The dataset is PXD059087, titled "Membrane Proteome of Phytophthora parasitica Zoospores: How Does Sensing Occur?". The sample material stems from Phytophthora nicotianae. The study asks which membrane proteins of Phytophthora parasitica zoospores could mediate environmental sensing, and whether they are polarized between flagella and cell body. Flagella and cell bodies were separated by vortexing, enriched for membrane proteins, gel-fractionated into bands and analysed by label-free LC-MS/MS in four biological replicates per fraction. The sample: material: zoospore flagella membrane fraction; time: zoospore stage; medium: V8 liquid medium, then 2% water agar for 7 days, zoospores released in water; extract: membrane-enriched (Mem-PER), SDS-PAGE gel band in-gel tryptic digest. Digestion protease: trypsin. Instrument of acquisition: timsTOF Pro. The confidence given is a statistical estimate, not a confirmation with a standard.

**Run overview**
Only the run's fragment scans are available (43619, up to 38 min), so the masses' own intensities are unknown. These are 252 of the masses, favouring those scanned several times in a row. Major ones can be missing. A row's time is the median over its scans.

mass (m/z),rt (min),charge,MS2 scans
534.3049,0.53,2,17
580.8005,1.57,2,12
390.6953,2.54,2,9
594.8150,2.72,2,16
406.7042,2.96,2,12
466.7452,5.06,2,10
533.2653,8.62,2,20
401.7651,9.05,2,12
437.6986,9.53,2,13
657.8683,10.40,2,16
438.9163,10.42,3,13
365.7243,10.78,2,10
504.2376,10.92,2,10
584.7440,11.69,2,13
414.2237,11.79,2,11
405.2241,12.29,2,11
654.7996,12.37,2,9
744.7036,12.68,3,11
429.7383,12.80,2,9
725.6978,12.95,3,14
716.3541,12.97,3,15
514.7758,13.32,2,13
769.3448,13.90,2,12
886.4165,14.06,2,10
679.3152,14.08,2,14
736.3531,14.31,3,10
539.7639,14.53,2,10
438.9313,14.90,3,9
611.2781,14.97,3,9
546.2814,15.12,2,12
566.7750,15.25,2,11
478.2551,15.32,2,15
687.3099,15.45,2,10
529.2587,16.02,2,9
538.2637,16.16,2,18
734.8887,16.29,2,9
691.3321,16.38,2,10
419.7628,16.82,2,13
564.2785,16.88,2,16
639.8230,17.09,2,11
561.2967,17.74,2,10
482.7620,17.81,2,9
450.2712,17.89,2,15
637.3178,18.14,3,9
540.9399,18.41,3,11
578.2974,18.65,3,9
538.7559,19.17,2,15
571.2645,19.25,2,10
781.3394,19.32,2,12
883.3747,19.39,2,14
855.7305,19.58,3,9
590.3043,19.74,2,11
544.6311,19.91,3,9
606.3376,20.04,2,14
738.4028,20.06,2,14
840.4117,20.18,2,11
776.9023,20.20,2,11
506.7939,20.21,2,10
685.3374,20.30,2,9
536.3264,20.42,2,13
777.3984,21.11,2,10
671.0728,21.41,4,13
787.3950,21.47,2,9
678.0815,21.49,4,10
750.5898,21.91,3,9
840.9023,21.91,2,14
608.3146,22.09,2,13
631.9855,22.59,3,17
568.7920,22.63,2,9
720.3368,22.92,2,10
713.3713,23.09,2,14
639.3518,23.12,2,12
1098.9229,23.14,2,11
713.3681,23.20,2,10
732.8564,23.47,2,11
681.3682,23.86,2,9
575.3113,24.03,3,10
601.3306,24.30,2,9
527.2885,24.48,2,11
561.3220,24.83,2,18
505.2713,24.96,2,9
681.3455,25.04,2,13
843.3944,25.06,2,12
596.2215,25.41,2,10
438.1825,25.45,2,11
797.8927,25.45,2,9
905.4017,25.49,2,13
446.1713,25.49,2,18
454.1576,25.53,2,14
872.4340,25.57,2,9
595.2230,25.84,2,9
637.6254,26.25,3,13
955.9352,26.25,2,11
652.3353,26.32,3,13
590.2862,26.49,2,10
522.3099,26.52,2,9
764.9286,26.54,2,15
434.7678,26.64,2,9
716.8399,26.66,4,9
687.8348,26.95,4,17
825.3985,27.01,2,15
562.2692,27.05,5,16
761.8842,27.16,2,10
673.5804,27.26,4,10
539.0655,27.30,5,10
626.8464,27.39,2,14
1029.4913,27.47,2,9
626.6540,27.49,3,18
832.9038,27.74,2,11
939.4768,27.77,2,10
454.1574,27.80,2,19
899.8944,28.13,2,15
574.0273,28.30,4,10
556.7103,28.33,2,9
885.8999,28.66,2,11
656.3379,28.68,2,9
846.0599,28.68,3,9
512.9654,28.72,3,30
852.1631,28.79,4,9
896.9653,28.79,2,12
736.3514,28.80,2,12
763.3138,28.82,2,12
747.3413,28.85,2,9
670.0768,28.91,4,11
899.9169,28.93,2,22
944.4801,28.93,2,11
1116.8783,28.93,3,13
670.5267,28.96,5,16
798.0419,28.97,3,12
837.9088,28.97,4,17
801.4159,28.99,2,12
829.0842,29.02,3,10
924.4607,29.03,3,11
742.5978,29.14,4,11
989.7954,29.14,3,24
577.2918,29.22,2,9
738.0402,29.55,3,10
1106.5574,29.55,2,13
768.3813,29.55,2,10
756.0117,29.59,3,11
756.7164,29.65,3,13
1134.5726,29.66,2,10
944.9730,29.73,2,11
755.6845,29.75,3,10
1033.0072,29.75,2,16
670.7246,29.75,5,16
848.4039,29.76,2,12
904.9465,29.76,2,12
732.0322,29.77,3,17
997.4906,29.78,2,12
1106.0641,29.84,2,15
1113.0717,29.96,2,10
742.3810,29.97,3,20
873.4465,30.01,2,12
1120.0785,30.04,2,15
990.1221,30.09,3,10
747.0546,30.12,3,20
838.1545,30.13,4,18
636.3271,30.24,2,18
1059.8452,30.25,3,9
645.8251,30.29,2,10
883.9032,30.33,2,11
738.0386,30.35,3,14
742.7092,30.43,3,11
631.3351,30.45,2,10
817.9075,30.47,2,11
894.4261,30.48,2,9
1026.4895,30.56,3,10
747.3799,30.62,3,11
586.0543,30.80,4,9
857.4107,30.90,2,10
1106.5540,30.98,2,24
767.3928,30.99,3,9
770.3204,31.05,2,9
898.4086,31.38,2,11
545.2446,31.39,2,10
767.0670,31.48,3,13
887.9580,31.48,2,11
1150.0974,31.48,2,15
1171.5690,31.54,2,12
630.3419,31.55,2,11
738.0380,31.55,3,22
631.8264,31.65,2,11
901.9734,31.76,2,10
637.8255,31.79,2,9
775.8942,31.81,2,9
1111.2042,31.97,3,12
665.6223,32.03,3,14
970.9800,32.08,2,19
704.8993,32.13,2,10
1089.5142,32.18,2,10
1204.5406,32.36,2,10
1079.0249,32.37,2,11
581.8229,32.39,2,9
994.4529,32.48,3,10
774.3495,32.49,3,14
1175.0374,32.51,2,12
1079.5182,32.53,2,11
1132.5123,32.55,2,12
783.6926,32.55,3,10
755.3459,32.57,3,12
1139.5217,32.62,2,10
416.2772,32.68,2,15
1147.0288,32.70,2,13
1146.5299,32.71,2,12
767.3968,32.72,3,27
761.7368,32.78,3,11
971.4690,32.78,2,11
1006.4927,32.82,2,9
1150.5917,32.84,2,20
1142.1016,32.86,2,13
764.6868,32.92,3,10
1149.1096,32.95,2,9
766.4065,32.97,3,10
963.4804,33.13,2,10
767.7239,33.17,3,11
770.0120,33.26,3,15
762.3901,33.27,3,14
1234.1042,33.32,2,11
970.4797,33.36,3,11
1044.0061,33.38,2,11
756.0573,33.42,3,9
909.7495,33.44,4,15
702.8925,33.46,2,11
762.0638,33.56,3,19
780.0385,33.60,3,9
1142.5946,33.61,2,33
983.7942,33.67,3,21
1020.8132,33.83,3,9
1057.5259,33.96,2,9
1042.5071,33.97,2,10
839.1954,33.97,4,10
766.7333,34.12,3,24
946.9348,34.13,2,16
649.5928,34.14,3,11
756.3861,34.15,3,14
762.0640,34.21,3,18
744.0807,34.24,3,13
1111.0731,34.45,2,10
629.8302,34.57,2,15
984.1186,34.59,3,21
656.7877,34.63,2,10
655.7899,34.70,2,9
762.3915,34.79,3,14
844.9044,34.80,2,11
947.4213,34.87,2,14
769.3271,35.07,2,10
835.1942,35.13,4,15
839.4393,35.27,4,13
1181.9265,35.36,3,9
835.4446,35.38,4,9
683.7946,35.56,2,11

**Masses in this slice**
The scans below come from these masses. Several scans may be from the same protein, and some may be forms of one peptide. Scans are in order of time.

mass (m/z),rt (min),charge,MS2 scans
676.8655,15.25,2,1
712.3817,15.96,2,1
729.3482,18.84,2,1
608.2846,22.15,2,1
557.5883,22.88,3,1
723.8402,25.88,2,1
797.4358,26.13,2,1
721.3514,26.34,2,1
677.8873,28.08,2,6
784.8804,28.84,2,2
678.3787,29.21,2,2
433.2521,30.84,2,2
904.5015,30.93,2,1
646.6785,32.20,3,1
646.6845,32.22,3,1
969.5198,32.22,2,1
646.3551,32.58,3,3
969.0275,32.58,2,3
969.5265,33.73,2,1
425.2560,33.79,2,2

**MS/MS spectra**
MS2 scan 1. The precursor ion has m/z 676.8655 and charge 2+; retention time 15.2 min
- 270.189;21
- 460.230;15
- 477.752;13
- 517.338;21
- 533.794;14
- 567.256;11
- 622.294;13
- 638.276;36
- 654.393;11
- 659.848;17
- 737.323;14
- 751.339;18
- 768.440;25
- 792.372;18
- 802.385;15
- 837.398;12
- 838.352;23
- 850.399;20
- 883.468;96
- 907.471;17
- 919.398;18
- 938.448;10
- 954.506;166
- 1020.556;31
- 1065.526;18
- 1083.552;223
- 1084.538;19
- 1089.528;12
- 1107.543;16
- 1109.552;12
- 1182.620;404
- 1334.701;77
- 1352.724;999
Suggested sequence: GIVEADNHALSVK 0.99
Source protein: Succinate dehydrogenase [ubiquinone] cytochrome b small subunit (L914_20170, W2FR10)
Labelled peaks:
  517.338 y5
  654.393 y6 +H
  768.440 y7 +N
  883.468 y8 +D
  954.506 y9 +A
  477.752 y9++
  1083.552 y10 +E
  1182.620 y11 +V
  1107.543 b11
  1065.526 y10-H2O
  1089.528 b11-H2O
  1352.724 precursor

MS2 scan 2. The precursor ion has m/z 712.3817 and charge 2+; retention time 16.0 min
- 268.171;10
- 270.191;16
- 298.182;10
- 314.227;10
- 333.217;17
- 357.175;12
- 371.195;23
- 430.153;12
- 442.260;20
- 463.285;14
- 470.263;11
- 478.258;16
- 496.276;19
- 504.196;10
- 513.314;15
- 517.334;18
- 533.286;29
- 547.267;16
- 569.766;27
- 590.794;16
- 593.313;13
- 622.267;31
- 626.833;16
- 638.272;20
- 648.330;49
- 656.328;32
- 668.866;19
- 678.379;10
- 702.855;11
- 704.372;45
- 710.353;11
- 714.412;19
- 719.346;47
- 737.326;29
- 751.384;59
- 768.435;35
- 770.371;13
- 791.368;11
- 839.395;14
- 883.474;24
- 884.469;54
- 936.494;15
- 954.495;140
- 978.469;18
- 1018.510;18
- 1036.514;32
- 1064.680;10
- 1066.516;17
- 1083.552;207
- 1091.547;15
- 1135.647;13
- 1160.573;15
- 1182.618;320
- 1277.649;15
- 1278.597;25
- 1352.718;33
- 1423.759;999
Compared with scan 1, this peptide measures about 71.03 Da heavier. Shared peaks include scan 1's y5, y7, y8, y9, y10 and y11.
Suggested sequence: AGIVEADNHALSVK 0.99
Source protein: Succinate dehydrogenase [ubiquinone] cytochrome b small subunit (L914_20170, W2FR10)
Labelled peaks:
  333.217 y3 +SVK
  517.334 y5 +AL
  768.435 y7 +NH
  883.474 y8 +D
  954.495 y9 +A
  1083.552 y10 +E
  1182.618 y11 +V
  1352.718 y13 +GI
  470.263 b5
  656.328 b7 +AD
  770.371 b8 +N
  978.469 b10 +HA
  1091.547 b11 +L
  1277.649 b13 +SV
  936.494 y9-H2O
  1066.516 y10-NH3
  1160.573 b12-H2O
  1423.759 precursor

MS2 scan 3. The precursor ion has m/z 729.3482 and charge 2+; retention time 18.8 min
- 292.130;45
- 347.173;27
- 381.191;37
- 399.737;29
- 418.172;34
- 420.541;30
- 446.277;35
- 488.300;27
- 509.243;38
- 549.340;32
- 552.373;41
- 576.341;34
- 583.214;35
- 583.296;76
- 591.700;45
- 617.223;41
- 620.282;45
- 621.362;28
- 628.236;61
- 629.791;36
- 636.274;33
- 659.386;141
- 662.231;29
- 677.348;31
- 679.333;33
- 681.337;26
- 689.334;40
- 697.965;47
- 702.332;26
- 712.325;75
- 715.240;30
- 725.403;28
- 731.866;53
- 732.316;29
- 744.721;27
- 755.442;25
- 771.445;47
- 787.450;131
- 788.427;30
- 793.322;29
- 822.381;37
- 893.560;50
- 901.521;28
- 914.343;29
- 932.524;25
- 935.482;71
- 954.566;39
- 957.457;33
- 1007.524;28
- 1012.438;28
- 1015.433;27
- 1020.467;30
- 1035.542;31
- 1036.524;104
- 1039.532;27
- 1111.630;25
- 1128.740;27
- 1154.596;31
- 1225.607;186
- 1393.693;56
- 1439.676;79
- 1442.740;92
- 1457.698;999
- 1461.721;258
Suggested sequence: AYGMTM(ox)QNVASIR 0.85
Source protein: Galactonolactone dehydrogenase (L914_06319, W2NLF3)
Labelled peaks:
  446.277 y4
  659.386 y6 +NV
  787.450 y7 +Q
  1035.542 y9 +TM(ox)
  292.130 b3 +AYG
  1012.438 b9
  1457.698 precursor

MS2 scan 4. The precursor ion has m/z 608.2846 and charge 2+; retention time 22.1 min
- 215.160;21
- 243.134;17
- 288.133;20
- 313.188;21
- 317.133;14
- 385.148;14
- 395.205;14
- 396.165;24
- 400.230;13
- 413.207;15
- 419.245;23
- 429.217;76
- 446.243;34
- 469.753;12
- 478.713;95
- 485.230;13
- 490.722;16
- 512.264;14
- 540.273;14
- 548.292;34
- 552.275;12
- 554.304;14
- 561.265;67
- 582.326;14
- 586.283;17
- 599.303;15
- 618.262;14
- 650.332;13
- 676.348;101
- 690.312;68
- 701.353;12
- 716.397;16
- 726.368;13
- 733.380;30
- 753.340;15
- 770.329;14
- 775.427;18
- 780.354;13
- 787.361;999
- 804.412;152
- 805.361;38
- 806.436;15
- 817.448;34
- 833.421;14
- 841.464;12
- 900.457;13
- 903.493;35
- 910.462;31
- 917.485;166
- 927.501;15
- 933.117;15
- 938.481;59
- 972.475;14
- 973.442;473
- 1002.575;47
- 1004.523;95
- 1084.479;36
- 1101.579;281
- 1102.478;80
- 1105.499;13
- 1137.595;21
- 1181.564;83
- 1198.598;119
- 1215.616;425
Suggested sequence: IEWPEDAAER 0.99
Source protein: Galactonolactone dehydrogenase (L914_06319, W2NLF3)
Labelled peaks:
  446.243 y4
  561.265 y5 +D
  690.312 y6 +E
  787.361 y7 +P
  973.442 y8 +W
  1102.478 y9 +E
  243.134 b2 +IE
  429.217 b3 +W
  770.329 b6 +PED
  478.713 y8-NH3++
  1084.479 y9-H2O

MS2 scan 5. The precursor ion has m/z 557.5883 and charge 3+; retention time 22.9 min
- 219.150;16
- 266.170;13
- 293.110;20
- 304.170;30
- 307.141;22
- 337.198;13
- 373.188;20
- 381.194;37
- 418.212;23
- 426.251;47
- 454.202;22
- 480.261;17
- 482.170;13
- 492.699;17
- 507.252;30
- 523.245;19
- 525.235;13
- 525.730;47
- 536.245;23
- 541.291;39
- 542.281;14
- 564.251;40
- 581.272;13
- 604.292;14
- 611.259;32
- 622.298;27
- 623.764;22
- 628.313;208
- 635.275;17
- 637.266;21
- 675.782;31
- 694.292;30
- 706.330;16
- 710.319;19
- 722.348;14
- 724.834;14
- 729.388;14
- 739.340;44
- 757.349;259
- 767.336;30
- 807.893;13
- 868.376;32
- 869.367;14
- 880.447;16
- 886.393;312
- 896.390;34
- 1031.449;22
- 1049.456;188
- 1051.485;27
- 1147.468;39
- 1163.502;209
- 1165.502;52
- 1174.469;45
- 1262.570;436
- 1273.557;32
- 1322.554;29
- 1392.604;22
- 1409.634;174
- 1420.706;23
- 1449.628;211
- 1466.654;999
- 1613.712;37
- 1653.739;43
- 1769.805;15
Suggested sequence: GFGFVNYEESDAAHK 0.99
Source protein: Polyadenylate-binding protein (AM587_10014816, W2N959)
Labelled peaks:
  426.251 y4
  628.313 y6 +SD
  757.349 y7 +E
  886.393 y8 +E
  1049.456 y9 +Y
  525.235 y9++
  1163.502 y10 +N
  1262.570 y11 +V
  1409.634 y12 +F
  1466.654 y13 +G
  1613.712 y14 +F
  622.298 b6
  337.198 y3-H2O
  739.340 y7-H2O
  868.376 y8-H2O
  869.367 y8-NH3
  1031.449 y9-H2O
  1392.604 y12-NH3
  1449.628 y13-NH3
  724.834 y13-H2O++
  604.292 b6-H2O
  896.390 b8-H2O
  418.212 int. GFVN

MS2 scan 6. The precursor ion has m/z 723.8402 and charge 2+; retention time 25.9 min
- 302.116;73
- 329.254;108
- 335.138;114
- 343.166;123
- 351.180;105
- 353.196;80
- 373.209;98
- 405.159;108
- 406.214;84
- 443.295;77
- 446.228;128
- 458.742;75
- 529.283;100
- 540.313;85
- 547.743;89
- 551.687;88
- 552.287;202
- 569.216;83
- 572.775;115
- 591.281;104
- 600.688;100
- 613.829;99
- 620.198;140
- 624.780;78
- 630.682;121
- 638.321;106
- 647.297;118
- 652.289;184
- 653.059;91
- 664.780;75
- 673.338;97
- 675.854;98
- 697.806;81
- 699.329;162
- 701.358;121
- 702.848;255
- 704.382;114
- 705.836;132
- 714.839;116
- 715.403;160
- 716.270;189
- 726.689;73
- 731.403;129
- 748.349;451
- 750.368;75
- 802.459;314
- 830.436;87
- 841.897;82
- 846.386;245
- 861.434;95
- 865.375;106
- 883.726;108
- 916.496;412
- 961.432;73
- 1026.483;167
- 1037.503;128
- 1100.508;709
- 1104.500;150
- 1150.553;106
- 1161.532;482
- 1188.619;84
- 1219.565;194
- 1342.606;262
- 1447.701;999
Suggested sequence: NLDDQLTDDELR 0.90
Source protein: Polyadenylate-binding protein (AM587_10014816, W2N959)
Labelled peaks:
  647.297 y5
  748.349 y6 +T
  861.434 y7 +L
  1104.500 y9 +DQ
  1219.565 y10 +D
  343.166 b3 +NLD
  699.329 b6 +DQL
  569.216 b5-NH3
  714.839 precursor-H2O++

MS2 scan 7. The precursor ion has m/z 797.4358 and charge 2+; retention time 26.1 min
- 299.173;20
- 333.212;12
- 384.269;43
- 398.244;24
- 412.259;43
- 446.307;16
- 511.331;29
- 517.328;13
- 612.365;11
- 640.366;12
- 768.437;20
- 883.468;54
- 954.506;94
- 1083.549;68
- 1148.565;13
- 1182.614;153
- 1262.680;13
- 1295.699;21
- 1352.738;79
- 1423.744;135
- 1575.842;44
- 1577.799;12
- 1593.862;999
Relative to scan 2, this peptide measures about 170.11 Da heavier. Shared peaks include scan 2's y3, y5, y7, y8, y9, y10, y11 and y13. Moved by the same mass: that scan's b5 to 640.366 (b7 here), b10 to 1148.565 (b12 here).
Suggested sequence: GLAGIVEADNHALSVK 0.99
Source protein: Succinate dehydrogenase [ubiquinone] cytochrome b small subunit (L914_20170, W2FR10)
Labelled peaks:
  333.212 y3 +SVK
  517.328 y5 +AL
  768.437 y7 +NH
  883.468 y8 +D
  954.506 y9 +A
  1083.549 y10 +E
  1182.614 y11 +V
  1295.699 y12 +I
  1352.738 y13 +G
  1423.744 y14 +A
  299.173 b4
  412.259 b5 +I
  511.331 b6 +V
  640.366 b7 +E
  1148.565 b12
  1593.862 precursor

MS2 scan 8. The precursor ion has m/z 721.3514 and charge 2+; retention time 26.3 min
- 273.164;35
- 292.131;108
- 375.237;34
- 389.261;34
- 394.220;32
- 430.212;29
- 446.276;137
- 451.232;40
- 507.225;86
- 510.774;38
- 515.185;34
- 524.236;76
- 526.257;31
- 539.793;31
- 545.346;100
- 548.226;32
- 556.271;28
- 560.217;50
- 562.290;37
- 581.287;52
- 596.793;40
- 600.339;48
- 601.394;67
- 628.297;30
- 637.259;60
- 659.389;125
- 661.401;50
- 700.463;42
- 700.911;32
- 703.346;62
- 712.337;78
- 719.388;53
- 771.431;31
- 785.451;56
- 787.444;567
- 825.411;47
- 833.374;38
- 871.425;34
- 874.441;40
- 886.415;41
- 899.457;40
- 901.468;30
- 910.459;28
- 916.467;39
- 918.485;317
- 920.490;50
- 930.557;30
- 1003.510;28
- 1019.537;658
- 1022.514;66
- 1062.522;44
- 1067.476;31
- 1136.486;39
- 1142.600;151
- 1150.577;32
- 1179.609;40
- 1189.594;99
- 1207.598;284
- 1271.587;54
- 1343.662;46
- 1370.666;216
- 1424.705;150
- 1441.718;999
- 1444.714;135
Compared with scan 3, the neutral mass is about 15.99 Da lighter. The peaks in common include scan 3's b3, y4, y6 and y7. Shifted by that mass: scan 3's y9 to 1019.537.
Suggested sequence: AYGMTMQNVASIR 0.99
Source protein: Galactonolactone dehydrogenase (L914_06319, W2NLF3)
Labelled peaks:
  375.237 y3 +SIR
  446.276 y4 +A
  545.346 y5 +V
  659.389 y6 +N
  787.444 y7 +Q
  918.485 y8 +M
  1019.537 y9 +T
  1150.577 y10 +M
  1207.598 y11 +G
  1370.666 y12 +Y
  292.131 b3 +AYG
  1067.476 b10
  901.468 y8-NH3
  451.232 y8-NH3++
  1189.594 y11-H2O
  637.259 b6-H2O
  1136.486 b11-H2O

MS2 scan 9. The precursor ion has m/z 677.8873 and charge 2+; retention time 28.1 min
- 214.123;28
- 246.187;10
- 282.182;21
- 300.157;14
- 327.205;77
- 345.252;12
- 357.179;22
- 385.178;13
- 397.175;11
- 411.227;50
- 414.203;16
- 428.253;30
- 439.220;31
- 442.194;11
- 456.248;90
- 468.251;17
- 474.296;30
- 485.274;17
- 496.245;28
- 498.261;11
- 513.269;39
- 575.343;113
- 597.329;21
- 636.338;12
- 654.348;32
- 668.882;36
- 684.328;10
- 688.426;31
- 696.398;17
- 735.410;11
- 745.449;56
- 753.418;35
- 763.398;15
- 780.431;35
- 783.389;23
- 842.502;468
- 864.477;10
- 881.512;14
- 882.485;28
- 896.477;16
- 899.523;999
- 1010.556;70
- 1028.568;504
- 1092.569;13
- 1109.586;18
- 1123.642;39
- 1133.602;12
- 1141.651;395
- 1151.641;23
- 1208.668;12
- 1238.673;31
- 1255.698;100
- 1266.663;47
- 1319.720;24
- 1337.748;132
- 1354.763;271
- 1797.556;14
Suggested sequence: VNLEGPGITEVVK 0.99
Source protein: Succinate dehydrogenase [ubiquinone] cytochrome b small subunit (L914_20170, W2FR10)
Labelled peaks:
  345.252 y3 +VVK
  474.296 y4 +E
  575.343 y5 +T
  688.426 y6 +I
  745.449 y7 +G
  842.502 y8 +P
  899.523 y9 +G
  1028.568 y10 +E
  1141.651 y11 +L
  1255.698 y12 +N
  214.123 b2 +VN
  327.205 b3 +L
  456.248 b4 +E
  513.269 b5 +G
  780.431 b8 +PGI
  1109.586 b11 +TEV
  1208.668 b12 +V
  881.512 y9-H2O
  1010.556 y10-H2O
  1123.642 y11-H2O
  1238.673 y12-NH3
  439.220 b4-NH3
  496.245 b5-NH3
  763.398 b8-NH3
  1092.569 b11-NH3
  428.253 a4
  485.274 a5
  668.882 precursor-H2O++
  1354.763 precursor
  300.157 int. LEG
  357.179 int. NLE
  414.203 int. NLEG
  498.261 int. PGITE
  597.329 int. PGITEV

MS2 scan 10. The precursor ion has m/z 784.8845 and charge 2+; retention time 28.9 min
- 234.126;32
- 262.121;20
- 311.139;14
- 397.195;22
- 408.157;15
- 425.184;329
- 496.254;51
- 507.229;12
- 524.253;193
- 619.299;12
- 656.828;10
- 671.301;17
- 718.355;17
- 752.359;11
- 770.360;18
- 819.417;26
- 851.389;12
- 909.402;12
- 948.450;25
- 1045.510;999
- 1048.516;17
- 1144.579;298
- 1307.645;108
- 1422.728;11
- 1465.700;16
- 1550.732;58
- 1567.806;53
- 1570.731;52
Suggested sequence: NFYVPETVDEVEK 0.99
Source protein: Galactonolactone dehydrogenase (L914_06319, W2NLF3)
Labelled peaks:
  619.299 y5
  718.355 y6 +V
  819.417 y7 +T
  948.450 y8 +E
  1045.510 y9 +P
  1144.579 y10 +V
  1307.645 y11 +Y
  262.121 b2 +NF
  425.184 b3 +Y
  524.253 b4 +V
  851.389 b7 +PET
  408.157 b3-NH3
  507.229 b4-NH3
  234.126 a2
  397.195 a3
  496.254 a4
  311.139 int. FY

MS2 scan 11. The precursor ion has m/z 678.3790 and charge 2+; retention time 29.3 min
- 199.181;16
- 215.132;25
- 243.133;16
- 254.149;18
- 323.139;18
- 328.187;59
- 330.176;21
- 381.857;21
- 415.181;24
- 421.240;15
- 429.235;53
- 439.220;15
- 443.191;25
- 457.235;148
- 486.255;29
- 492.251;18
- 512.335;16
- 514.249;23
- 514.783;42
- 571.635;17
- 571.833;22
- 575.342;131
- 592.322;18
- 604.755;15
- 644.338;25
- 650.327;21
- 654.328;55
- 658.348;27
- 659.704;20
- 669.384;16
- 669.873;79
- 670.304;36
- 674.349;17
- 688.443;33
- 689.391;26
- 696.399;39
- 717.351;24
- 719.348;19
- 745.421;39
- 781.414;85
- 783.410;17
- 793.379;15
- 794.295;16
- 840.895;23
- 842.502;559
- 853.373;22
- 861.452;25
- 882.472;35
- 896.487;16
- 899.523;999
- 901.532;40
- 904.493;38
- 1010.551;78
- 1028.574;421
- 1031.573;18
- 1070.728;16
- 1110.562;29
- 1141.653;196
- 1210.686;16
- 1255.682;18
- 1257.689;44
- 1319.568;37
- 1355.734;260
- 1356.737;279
Against scan 9, this peptide measures about 0.98 Da heavier. Shared peaks include that scan's y5, y8, y9, y10 and y11. Moved by the same mass: scan 9's b3 to 328.187, b4 to 457.235, b5 to 514.249, b8 to 781.414, b11 to 1110.562.
Suggested sequence: VN(deam)LEGPGITEVVK 0.95
Source protein: Succinate dehydrogenase [ubiquinone] cytochrome b small subunit (L914_20170, W2FR10)
Labelled peaks:
  575.342 y5
  842.502 y8 +PGI
  899.523 y9 +G
  1028.574 y10 +E
  514.783 y10++
  1141.653 y11 +L
  328.187 b3 +VN(deam)L
  457.235 b4 +E
  514.249 b5 +G
  781.414 b8 +PGI
  882.472 b9 +T
  1110.562 b11 +EV
  1010.551 y10-H2O
  439.220 b4-H2O
  650.327 b7-H2O
  429.235 a4
  486.255 a5
  669.873 precursor-NH3++
  243.133 int. LE
  415.181 int. N(deam)LEG

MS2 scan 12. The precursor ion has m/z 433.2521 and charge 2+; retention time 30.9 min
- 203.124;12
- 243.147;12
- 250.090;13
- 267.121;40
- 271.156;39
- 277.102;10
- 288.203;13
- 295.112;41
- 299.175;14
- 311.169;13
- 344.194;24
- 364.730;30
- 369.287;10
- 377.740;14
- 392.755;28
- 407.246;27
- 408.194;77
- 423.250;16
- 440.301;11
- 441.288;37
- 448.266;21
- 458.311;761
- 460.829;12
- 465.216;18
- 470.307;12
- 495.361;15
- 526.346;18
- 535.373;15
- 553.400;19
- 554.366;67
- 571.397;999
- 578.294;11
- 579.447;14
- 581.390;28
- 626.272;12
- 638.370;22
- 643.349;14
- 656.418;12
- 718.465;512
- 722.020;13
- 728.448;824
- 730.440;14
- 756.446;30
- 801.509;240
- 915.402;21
Suggested sequence: M(ox)FLGLLR 0.99
Source protein: Succinate dehydrogenase [ubiquinone] cytochrome b small subunit (L914_20170, W2FR10)
Labelled peaks:
  288.203 y2 +LR
  458.311 y4 +GL
  571.397 y5 +L
  718.465 y6 +F
  295.112 b2 +M(ox)F
  408.194 b3 +L
  465.216 b4 +G
  578.294 b5 +L
  440.301 y4-H2O
  441.288 y4-NH3
  554.366 y5-NH3
  277.102 b2-H2O
  267.121 a2

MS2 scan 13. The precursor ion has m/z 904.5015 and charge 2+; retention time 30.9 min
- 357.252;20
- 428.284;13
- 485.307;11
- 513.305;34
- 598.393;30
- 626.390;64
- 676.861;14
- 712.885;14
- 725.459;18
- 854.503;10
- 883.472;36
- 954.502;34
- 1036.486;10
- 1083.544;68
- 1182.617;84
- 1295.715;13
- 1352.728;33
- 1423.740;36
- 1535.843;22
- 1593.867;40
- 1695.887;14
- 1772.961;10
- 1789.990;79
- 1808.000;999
Compared with scan 7, the neutral mass is about 214.13 Da heavier. Recurring here: that scan's y8, y9, y10, y11, y12, y13 and y14. Moved by the same mass: scan 7's b4 to 513.305 (b6 here), b5 to 626.390 (b7 here), b6 to 725.459 (b8 here), b7 to 854.503 (b9 here).
Suggested sequence: LTGLAGIVEADNHALSVK 0.90
Source protein: Succinate dehydrogenase [ubiquinone] cytochrome b small subunit (L914_20170, W2FR10)
Labelled peaks:
  883.472 y8
  954.502 y9 +A
  1083.544 y10 +E
  1182.617 y11 +V
  1295.715 y12 +I
  1352.728 y13 +G
  676.861 y13++
  1423.740 y14 +A
  1593.867 y16 +GL
  513.305 b6
  626.390 b7 +I
  725.459 b8 +V
  854.503 b9 +E
  428.284 y4-H2O
  485.307 a6
  598.393 a7
  1808.000 precursor

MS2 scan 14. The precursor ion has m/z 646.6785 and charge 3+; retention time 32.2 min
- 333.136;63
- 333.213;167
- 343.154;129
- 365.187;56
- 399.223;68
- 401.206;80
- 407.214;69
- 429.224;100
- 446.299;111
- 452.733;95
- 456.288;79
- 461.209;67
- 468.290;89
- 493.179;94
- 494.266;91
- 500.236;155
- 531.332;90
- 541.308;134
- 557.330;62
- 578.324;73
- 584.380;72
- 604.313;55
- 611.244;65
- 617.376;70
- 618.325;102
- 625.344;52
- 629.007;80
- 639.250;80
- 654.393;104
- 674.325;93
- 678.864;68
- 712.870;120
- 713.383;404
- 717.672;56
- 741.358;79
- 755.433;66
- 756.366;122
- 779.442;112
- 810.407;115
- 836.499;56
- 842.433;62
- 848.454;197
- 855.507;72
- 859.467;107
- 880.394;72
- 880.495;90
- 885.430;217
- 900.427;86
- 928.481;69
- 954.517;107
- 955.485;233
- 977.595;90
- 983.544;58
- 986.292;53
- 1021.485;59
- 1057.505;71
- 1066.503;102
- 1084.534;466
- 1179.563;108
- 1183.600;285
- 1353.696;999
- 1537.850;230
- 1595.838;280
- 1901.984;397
Suggested sequence: ELTGLAGIVEADN(deam)HALSVK 0.95
Source protein: Succinate dehydrogenase [ubiquinone] cytochrome b small subunit (L914_20170, W2FR10)
Labelled peaks:
  333.213 y3 +SVK
  446.299 y4 +L
  654.393 y6 +HA
  955.485 y9 +ADN(deam)
  1084.534 y10 +E
  1183.600 y11 +V
  1353.696 y13 +GI
  712.870 y14++ +A
  1537.850 y15 +L
  848.454 y17++ +TG
  401.206 b4
  755.433 b8
  983.544 b10 +VE
  1066.503 y10-H2O
  836.499 b9-H2O
  399.223 int. GIVE

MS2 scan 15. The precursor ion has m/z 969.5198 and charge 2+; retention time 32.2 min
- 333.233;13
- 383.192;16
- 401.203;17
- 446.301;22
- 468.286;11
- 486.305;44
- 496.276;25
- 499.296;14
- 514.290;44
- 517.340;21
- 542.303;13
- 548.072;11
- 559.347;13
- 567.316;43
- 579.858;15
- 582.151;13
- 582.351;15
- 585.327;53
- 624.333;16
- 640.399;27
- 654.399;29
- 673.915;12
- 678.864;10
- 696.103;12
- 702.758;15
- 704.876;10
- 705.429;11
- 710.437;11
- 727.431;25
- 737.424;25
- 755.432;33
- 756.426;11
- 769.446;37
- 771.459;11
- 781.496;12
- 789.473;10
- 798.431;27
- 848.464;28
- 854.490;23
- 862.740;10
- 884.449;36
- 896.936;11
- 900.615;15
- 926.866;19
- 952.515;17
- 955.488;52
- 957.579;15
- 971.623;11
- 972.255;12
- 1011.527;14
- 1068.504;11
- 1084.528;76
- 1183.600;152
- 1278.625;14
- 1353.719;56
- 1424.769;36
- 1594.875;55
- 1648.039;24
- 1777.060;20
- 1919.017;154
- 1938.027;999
Same neutral mass as scan 14, at another charge and at about the same time. Recurring here: scan 14's b8, y4, y6, y9, y10, y11, y13 and y17++.
Suggested sequence: ELTGLAGIVEADN(deam)HALSVK 0.95
Source protein: Succinate dehydrogenase [ubiquinone] cytochrome b small subunit (L914_20170, W2FR10)
Labelled peaks:
  446.301 y4
  517.340 y5 +A
  654.399 y6 +H
  884.449 y8 +DN(deam)
  955.488 y9 +A
  1084.528 y10 +E
  1183.600 y11 +V
  1353.719 y13 +GI
  1594.875 y16 +GLA
  848.464 y17++ +T
  401.203 b4
  514.290 b5 +L
  585.327 b6 +A
  755.432 b8 +GI
  854.490 b9 +V
  383.192 b4-H2O
  496.276 b5-H2O
  567.316 b6-H2O
  624.333 b7-H2O
  737.424 b8-H2O
  1938.027 precursor

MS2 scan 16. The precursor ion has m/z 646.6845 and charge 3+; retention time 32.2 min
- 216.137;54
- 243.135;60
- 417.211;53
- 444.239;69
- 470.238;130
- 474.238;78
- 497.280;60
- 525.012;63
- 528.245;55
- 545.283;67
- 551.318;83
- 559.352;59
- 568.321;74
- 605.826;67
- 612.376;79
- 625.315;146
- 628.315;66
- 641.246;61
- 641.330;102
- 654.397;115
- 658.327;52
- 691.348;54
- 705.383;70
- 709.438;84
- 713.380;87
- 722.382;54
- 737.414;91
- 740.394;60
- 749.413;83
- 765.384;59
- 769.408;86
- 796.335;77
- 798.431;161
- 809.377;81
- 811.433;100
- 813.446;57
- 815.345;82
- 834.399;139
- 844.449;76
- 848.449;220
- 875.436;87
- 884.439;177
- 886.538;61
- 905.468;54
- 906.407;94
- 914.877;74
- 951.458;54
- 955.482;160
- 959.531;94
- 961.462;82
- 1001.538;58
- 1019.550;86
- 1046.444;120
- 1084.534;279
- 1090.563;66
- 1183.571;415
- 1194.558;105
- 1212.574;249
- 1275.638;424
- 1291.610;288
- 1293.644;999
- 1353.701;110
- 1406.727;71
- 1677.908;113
The same neutral mass as scan 15, in a different charge state and at about the same time. The peaks in common include scan 15's y6, y8, y9, y10, y13 and y17++.
Suggested sequence: ELTGLAGIVEADN(deam)HALSVK 0.85
Source protein: Succinate dehydrogenase [ubiquinone] cytochrome b small subunit (L914_20170, W2FR10)
Labelled peaks:
  654.397 y6
  769.408 y7 +N(deam)
  884.439 y8 +D
  955.482 y9 +A
  1084.534 y10 +E
  1353.701 y13 +GIV
  848.449 y17++
  243.135 b2 +EL
  1406.727 y14-H2O
  1677.908 y17-H2O
  737.414 b8-H2O

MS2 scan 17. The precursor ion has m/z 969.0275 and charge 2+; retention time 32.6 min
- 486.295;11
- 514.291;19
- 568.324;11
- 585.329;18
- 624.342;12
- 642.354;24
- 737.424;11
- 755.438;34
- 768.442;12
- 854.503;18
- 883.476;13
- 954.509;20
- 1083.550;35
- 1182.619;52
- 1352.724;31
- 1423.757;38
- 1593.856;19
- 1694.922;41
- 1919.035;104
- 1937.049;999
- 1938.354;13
Relative to scan 14, the neutral mass is about 0.97 Da lighter. Shared peaks include that scan's b8. Moved by the same mass: scan 14's y9 to 954.509, y10 to 1083.550, y11 to 1182.619, y13 to 1352.724.
Suggested sequence: ELTGLAGIVEADNHALSVK 0.99
Source protein: Succinate dehydrogenase [ubiquinone] cytochrome b small subunit (L914_20170, W2FR10)
Labelled peaks:
  768.442 y7
  883.476 y8 +D
  954.509 y9 +A
  1083.550 y10 +E
  1182.619 y11 +V
  1352.724 y13 +GI
  1423.757 y14 +A
  1593.856 y16 +GL
  1694.922 y17 +T
  514.291 b5
  585.329 b6 +A
  642.354 b7 +G
  755.438 b8 +I
  854.503 b9 +V
  624.342 b7-H2O
  737.424 b8-H2O
  486.295 a5
  1937.049 precursor

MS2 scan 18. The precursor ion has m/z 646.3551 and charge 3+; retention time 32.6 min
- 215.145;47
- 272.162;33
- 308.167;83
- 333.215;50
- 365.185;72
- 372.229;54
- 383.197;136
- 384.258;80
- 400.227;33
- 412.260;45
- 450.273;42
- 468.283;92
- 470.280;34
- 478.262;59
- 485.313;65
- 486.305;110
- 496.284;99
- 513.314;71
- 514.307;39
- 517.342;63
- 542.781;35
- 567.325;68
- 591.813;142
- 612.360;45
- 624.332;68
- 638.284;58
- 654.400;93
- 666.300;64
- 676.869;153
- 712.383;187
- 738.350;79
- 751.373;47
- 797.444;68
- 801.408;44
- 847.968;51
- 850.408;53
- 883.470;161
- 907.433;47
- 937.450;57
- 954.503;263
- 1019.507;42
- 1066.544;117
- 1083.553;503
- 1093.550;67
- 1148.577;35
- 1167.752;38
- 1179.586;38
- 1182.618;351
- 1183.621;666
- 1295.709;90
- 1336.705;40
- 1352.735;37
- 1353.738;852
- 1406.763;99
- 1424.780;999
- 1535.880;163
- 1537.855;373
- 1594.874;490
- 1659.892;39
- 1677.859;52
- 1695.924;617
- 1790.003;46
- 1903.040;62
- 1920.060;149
Same neutral mass as scan 17, at another charge and at about the same time. Recurring here: that scan's y8, y9, y10, y11 and y13.
Suggested sequence: ELTGLAGIVEADNHALSVK 0.99
Source protein: Succinate dehydrogenase [ubiquinone] cytochrome b small subunit (L914_20170, W2FR10)
Labelled peaks:
  333.215 y3 +SVK
  517.342 y5 +AL
  654.400 y6 +H
  883.470 y8 +DN
  954.503 y9 +A
  1083.553 y10 +E
  1182.618 y11 +V
  591.813 y11++
  1295.709 y12 +I
  1352.735 y13 +G
  676.869 y13++
  712.383 y14++ +A
  797.444 y16++ +GL
  847.968 y17++ +T
  1066.544 y10-NH3
  1406.763 y14-NH3
  1790.003 y18-H2O
  383.197 b4-H2O
  496.284 b5-H2O
  567.325 b6-H2O
  624.332 b7-H2O
  215.145 a2
  272.162 int. LTG

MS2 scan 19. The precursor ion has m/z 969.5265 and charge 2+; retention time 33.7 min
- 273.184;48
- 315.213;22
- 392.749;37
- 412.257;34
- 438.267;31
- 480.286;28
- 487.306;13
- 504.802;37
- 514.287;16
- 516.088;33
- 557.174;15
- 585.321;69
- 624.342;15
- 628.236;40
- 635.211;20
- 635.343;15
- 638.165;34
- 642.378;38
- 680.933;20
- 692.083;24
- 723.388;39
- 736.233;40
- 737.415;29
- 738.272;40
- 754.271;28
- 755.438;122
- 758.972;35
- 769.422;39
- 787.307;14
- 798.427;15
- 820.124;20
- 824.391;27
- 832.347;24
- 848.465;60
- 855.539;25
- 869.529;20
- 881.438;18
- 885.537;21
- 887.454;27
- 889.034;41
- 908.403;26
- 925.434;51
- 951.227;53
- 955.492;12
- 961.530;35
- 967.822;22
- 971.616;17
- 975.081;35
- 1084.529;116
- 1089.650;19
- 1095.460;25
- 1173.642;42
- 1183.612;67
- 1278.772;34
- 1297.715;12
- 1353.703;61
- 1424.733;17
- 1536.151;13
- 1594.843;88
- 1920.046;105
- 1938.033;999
The same neutral mass as scan 16, at another charge, but 2 min later. Shared peaks include that scan's y7, y9, y10, y13 and y17++.
Suggested sequence: ELTGLAGIVEADN(deam)HALSVK 0.70
Source protein: Succinate dehydrogenase [ubiquinone] cytochrome b small subunit (L914_20170, W2FR10), if the peptide is right
Labelled peaks:
  769.422 y7
  955.492 y9 +AD
  1084.529 y10 +E
  1183.612 y11 +V
  1353.703 y13 +GI
  1424.733 y14 +A
  1594.843 y16 +GL
  848.465 y17++ +T
  514.287 b5
  585.321 b6 +A
  755.438 b8 +GI
  624.342 b7-H2O
  737.415 b8-H2O
  887.454 b18-H2O++
  1938.033 precursor

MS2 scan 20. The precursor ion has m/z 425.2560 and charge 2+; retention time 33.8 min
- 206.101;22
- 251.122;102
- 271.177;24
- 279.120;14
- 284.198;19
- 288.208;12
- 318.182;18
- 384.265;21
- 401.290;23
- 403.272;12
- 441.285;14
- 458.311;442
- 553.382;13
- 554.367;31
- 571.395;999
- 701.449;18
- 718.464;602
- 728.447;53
Compared with scan 12, the neutral mass is about 15.99 Da lighter. The peaks in common include scan 12's y2, y4, y5 and y6. Moved by the same mass: that scan's b2 to 279.120.
Suggested sequence: MFLGLLR 0.99
Source protein: Succinate dehydrogenase [ubiquinone] cytochrome b small subunit (L914_20170, W2FR10)
Labelled peaks:
  288.208 y2 +LR
  401.290 y3 +L
  458.311 y4 +G
  571.395 y5 +L
  718.464 y6 +F
  279.120 b2 +MF
  271.177 y2-NH3
  384.265 y3-NH3
  441.285 y4-NH3
  554.367 y5-NH3
  701.449 y6-NH3
  251.122 a2
  284.198 int. LGL
  318.182 int. FLG

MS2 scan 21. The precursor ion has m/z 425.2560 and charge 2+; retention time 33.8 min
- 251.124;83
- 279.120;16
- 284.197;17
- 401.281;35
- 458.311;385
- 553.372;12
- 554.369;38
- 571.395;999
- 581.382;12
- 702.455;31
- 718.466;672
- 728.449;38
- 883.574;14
The same precursor as scan 20 and at about the same time. Recurring here: that scan's b2, y4, y5 and y6.
Suggested sequence: MFLGLLR 0.99
Source protein: Succinate dehydrogenase [ubiquinone] cytochrome b small subunit (L914_20170, W2FR10)
Labelled peaks:
  458.311 y4
  571.395 y5 +L
  718.466 y6 +F
  279.120 b2 +MF
  554.369 y5-NH3
  251.124 a2
  284.197 int. LGL

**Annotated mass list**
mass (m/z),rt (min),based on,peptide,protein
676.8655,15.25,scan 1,GIVEADNHALSVK,Succinate dehydrogenase [ubiquinone] cytochrome b small subunit (W2FR10)
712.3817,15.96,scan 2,AGIVEADNHALSVK,Succinate dehydrogenase [ubiquinone] cytochrome b small subunit (W2FR10)
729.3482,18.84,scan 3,AYGMTM(ox)QNVASIR,Galactonolactone dehydrogenase (W2NLF3)
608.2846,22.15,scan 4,IEWPEDAAER,Galactonolactone dehydrogenase (W2NLF3)
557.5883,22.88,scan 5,GFGFVNYEESDAAHK,Polyadenylate-binding protein (W2N959)
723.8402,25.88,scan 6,NLDDQLTDDELR,Polyadenylate-binding protein (W2N959)
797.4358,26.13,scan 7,GLAGIVEADNHALSVK,Succinate dehydrogenase [ubiquinone] cytochrome b small subunit (W2FR10)
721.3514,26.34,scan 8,AYGMTMQNVASIR,Galactonolactone dehydrogenase (W2NLF3)
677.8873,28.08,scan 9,VNLEGPGITEVVK,Succinate dehydrogenase [ubiquinone] cytochrome b small subunit (W2FR10)
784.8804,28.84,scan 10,NFYVPETVDEVEK,Galactonolactone dehydrogenase (W2NLF3)
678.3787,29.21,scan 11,VN(deam)LEGPGITEVVK,Succinate dehydrogenase [ubiquinone] cytochrome b small subunit (W2FR10)
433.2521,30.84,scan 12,M(ox)FLGLLR,Succinate dehydrogenase [ubiquinone] cytochrome b small subunit (W2FR10)
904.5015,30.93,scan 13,LTGLAGIVEADNHALSVK,Succinate dehydrogenase [ubiquinone] cytochrome b small subunit (W2FR10)
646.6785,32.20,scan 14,ELTGLAGIVEADN(deam)HALSVK,Succinate dehydrogenase [ubiquinone] cytochrome b small subunit (W2FR10)
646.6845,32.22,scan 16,ELTGLAGIVEADN(deam)HALSVK,Succinate dehydrogenase [ubiquinone] cytochrome b small subunit (W2FR10)
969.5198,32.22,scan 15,ELTGLAGIVEADN(deam)HALSVK,Succinate dehydrogenase [ubiquinone] cytochrome b small subunit (W2FR10)
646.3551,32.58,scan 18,ELTGLAGIVEADNHALSVK,Succinate dehydrogenase [ubiquinone] cytochrome b small subunit (W2FR10)
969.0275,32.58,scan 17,ELTGLAGIVEADNHALSVK,Succinate dehydrogenase [ubiquinone] cytochrome b small subunit (W2FR10)
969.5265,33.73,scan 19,ELTGLAGIVEADN(deam)HALSVK (uncertain),"Succinate dehydrogenase [ubiquinone] cytochrome b small subunit (W2FR10), if the peptide is right"
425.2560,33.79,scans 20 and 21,MFLGLLR,Succinate dehydrogenase [ubiquinone] cytochrome b small subunit (W2FR10)

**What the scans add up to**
- Scans 1, 2, 7, 9, 11, 12, 13, 14, 15, 16, 17, 18, 20 and 21: 7 peptides of Succinate dehydrogenase [ubiquinone] cytochrome b small subunit (L914_20170, W2FR10). These scans cover residues 41-59 and 130-149 of its 163 residues. Scan 19 may belong here too.
- Scans 3, 4, 8 and 10: 3 peptides of Galactonolactone dehydrogenase (L914_06319, W2NLF3). These scans cover residues 86-98, 174-186 and 512-521 of its 560 residues.
- Scans 5 and 6: 2 peptides of Polyadenylate-binding protein (AM587_10014816, W2N959). These scans cover residues 265-279 and 338-349 of its 640 residues.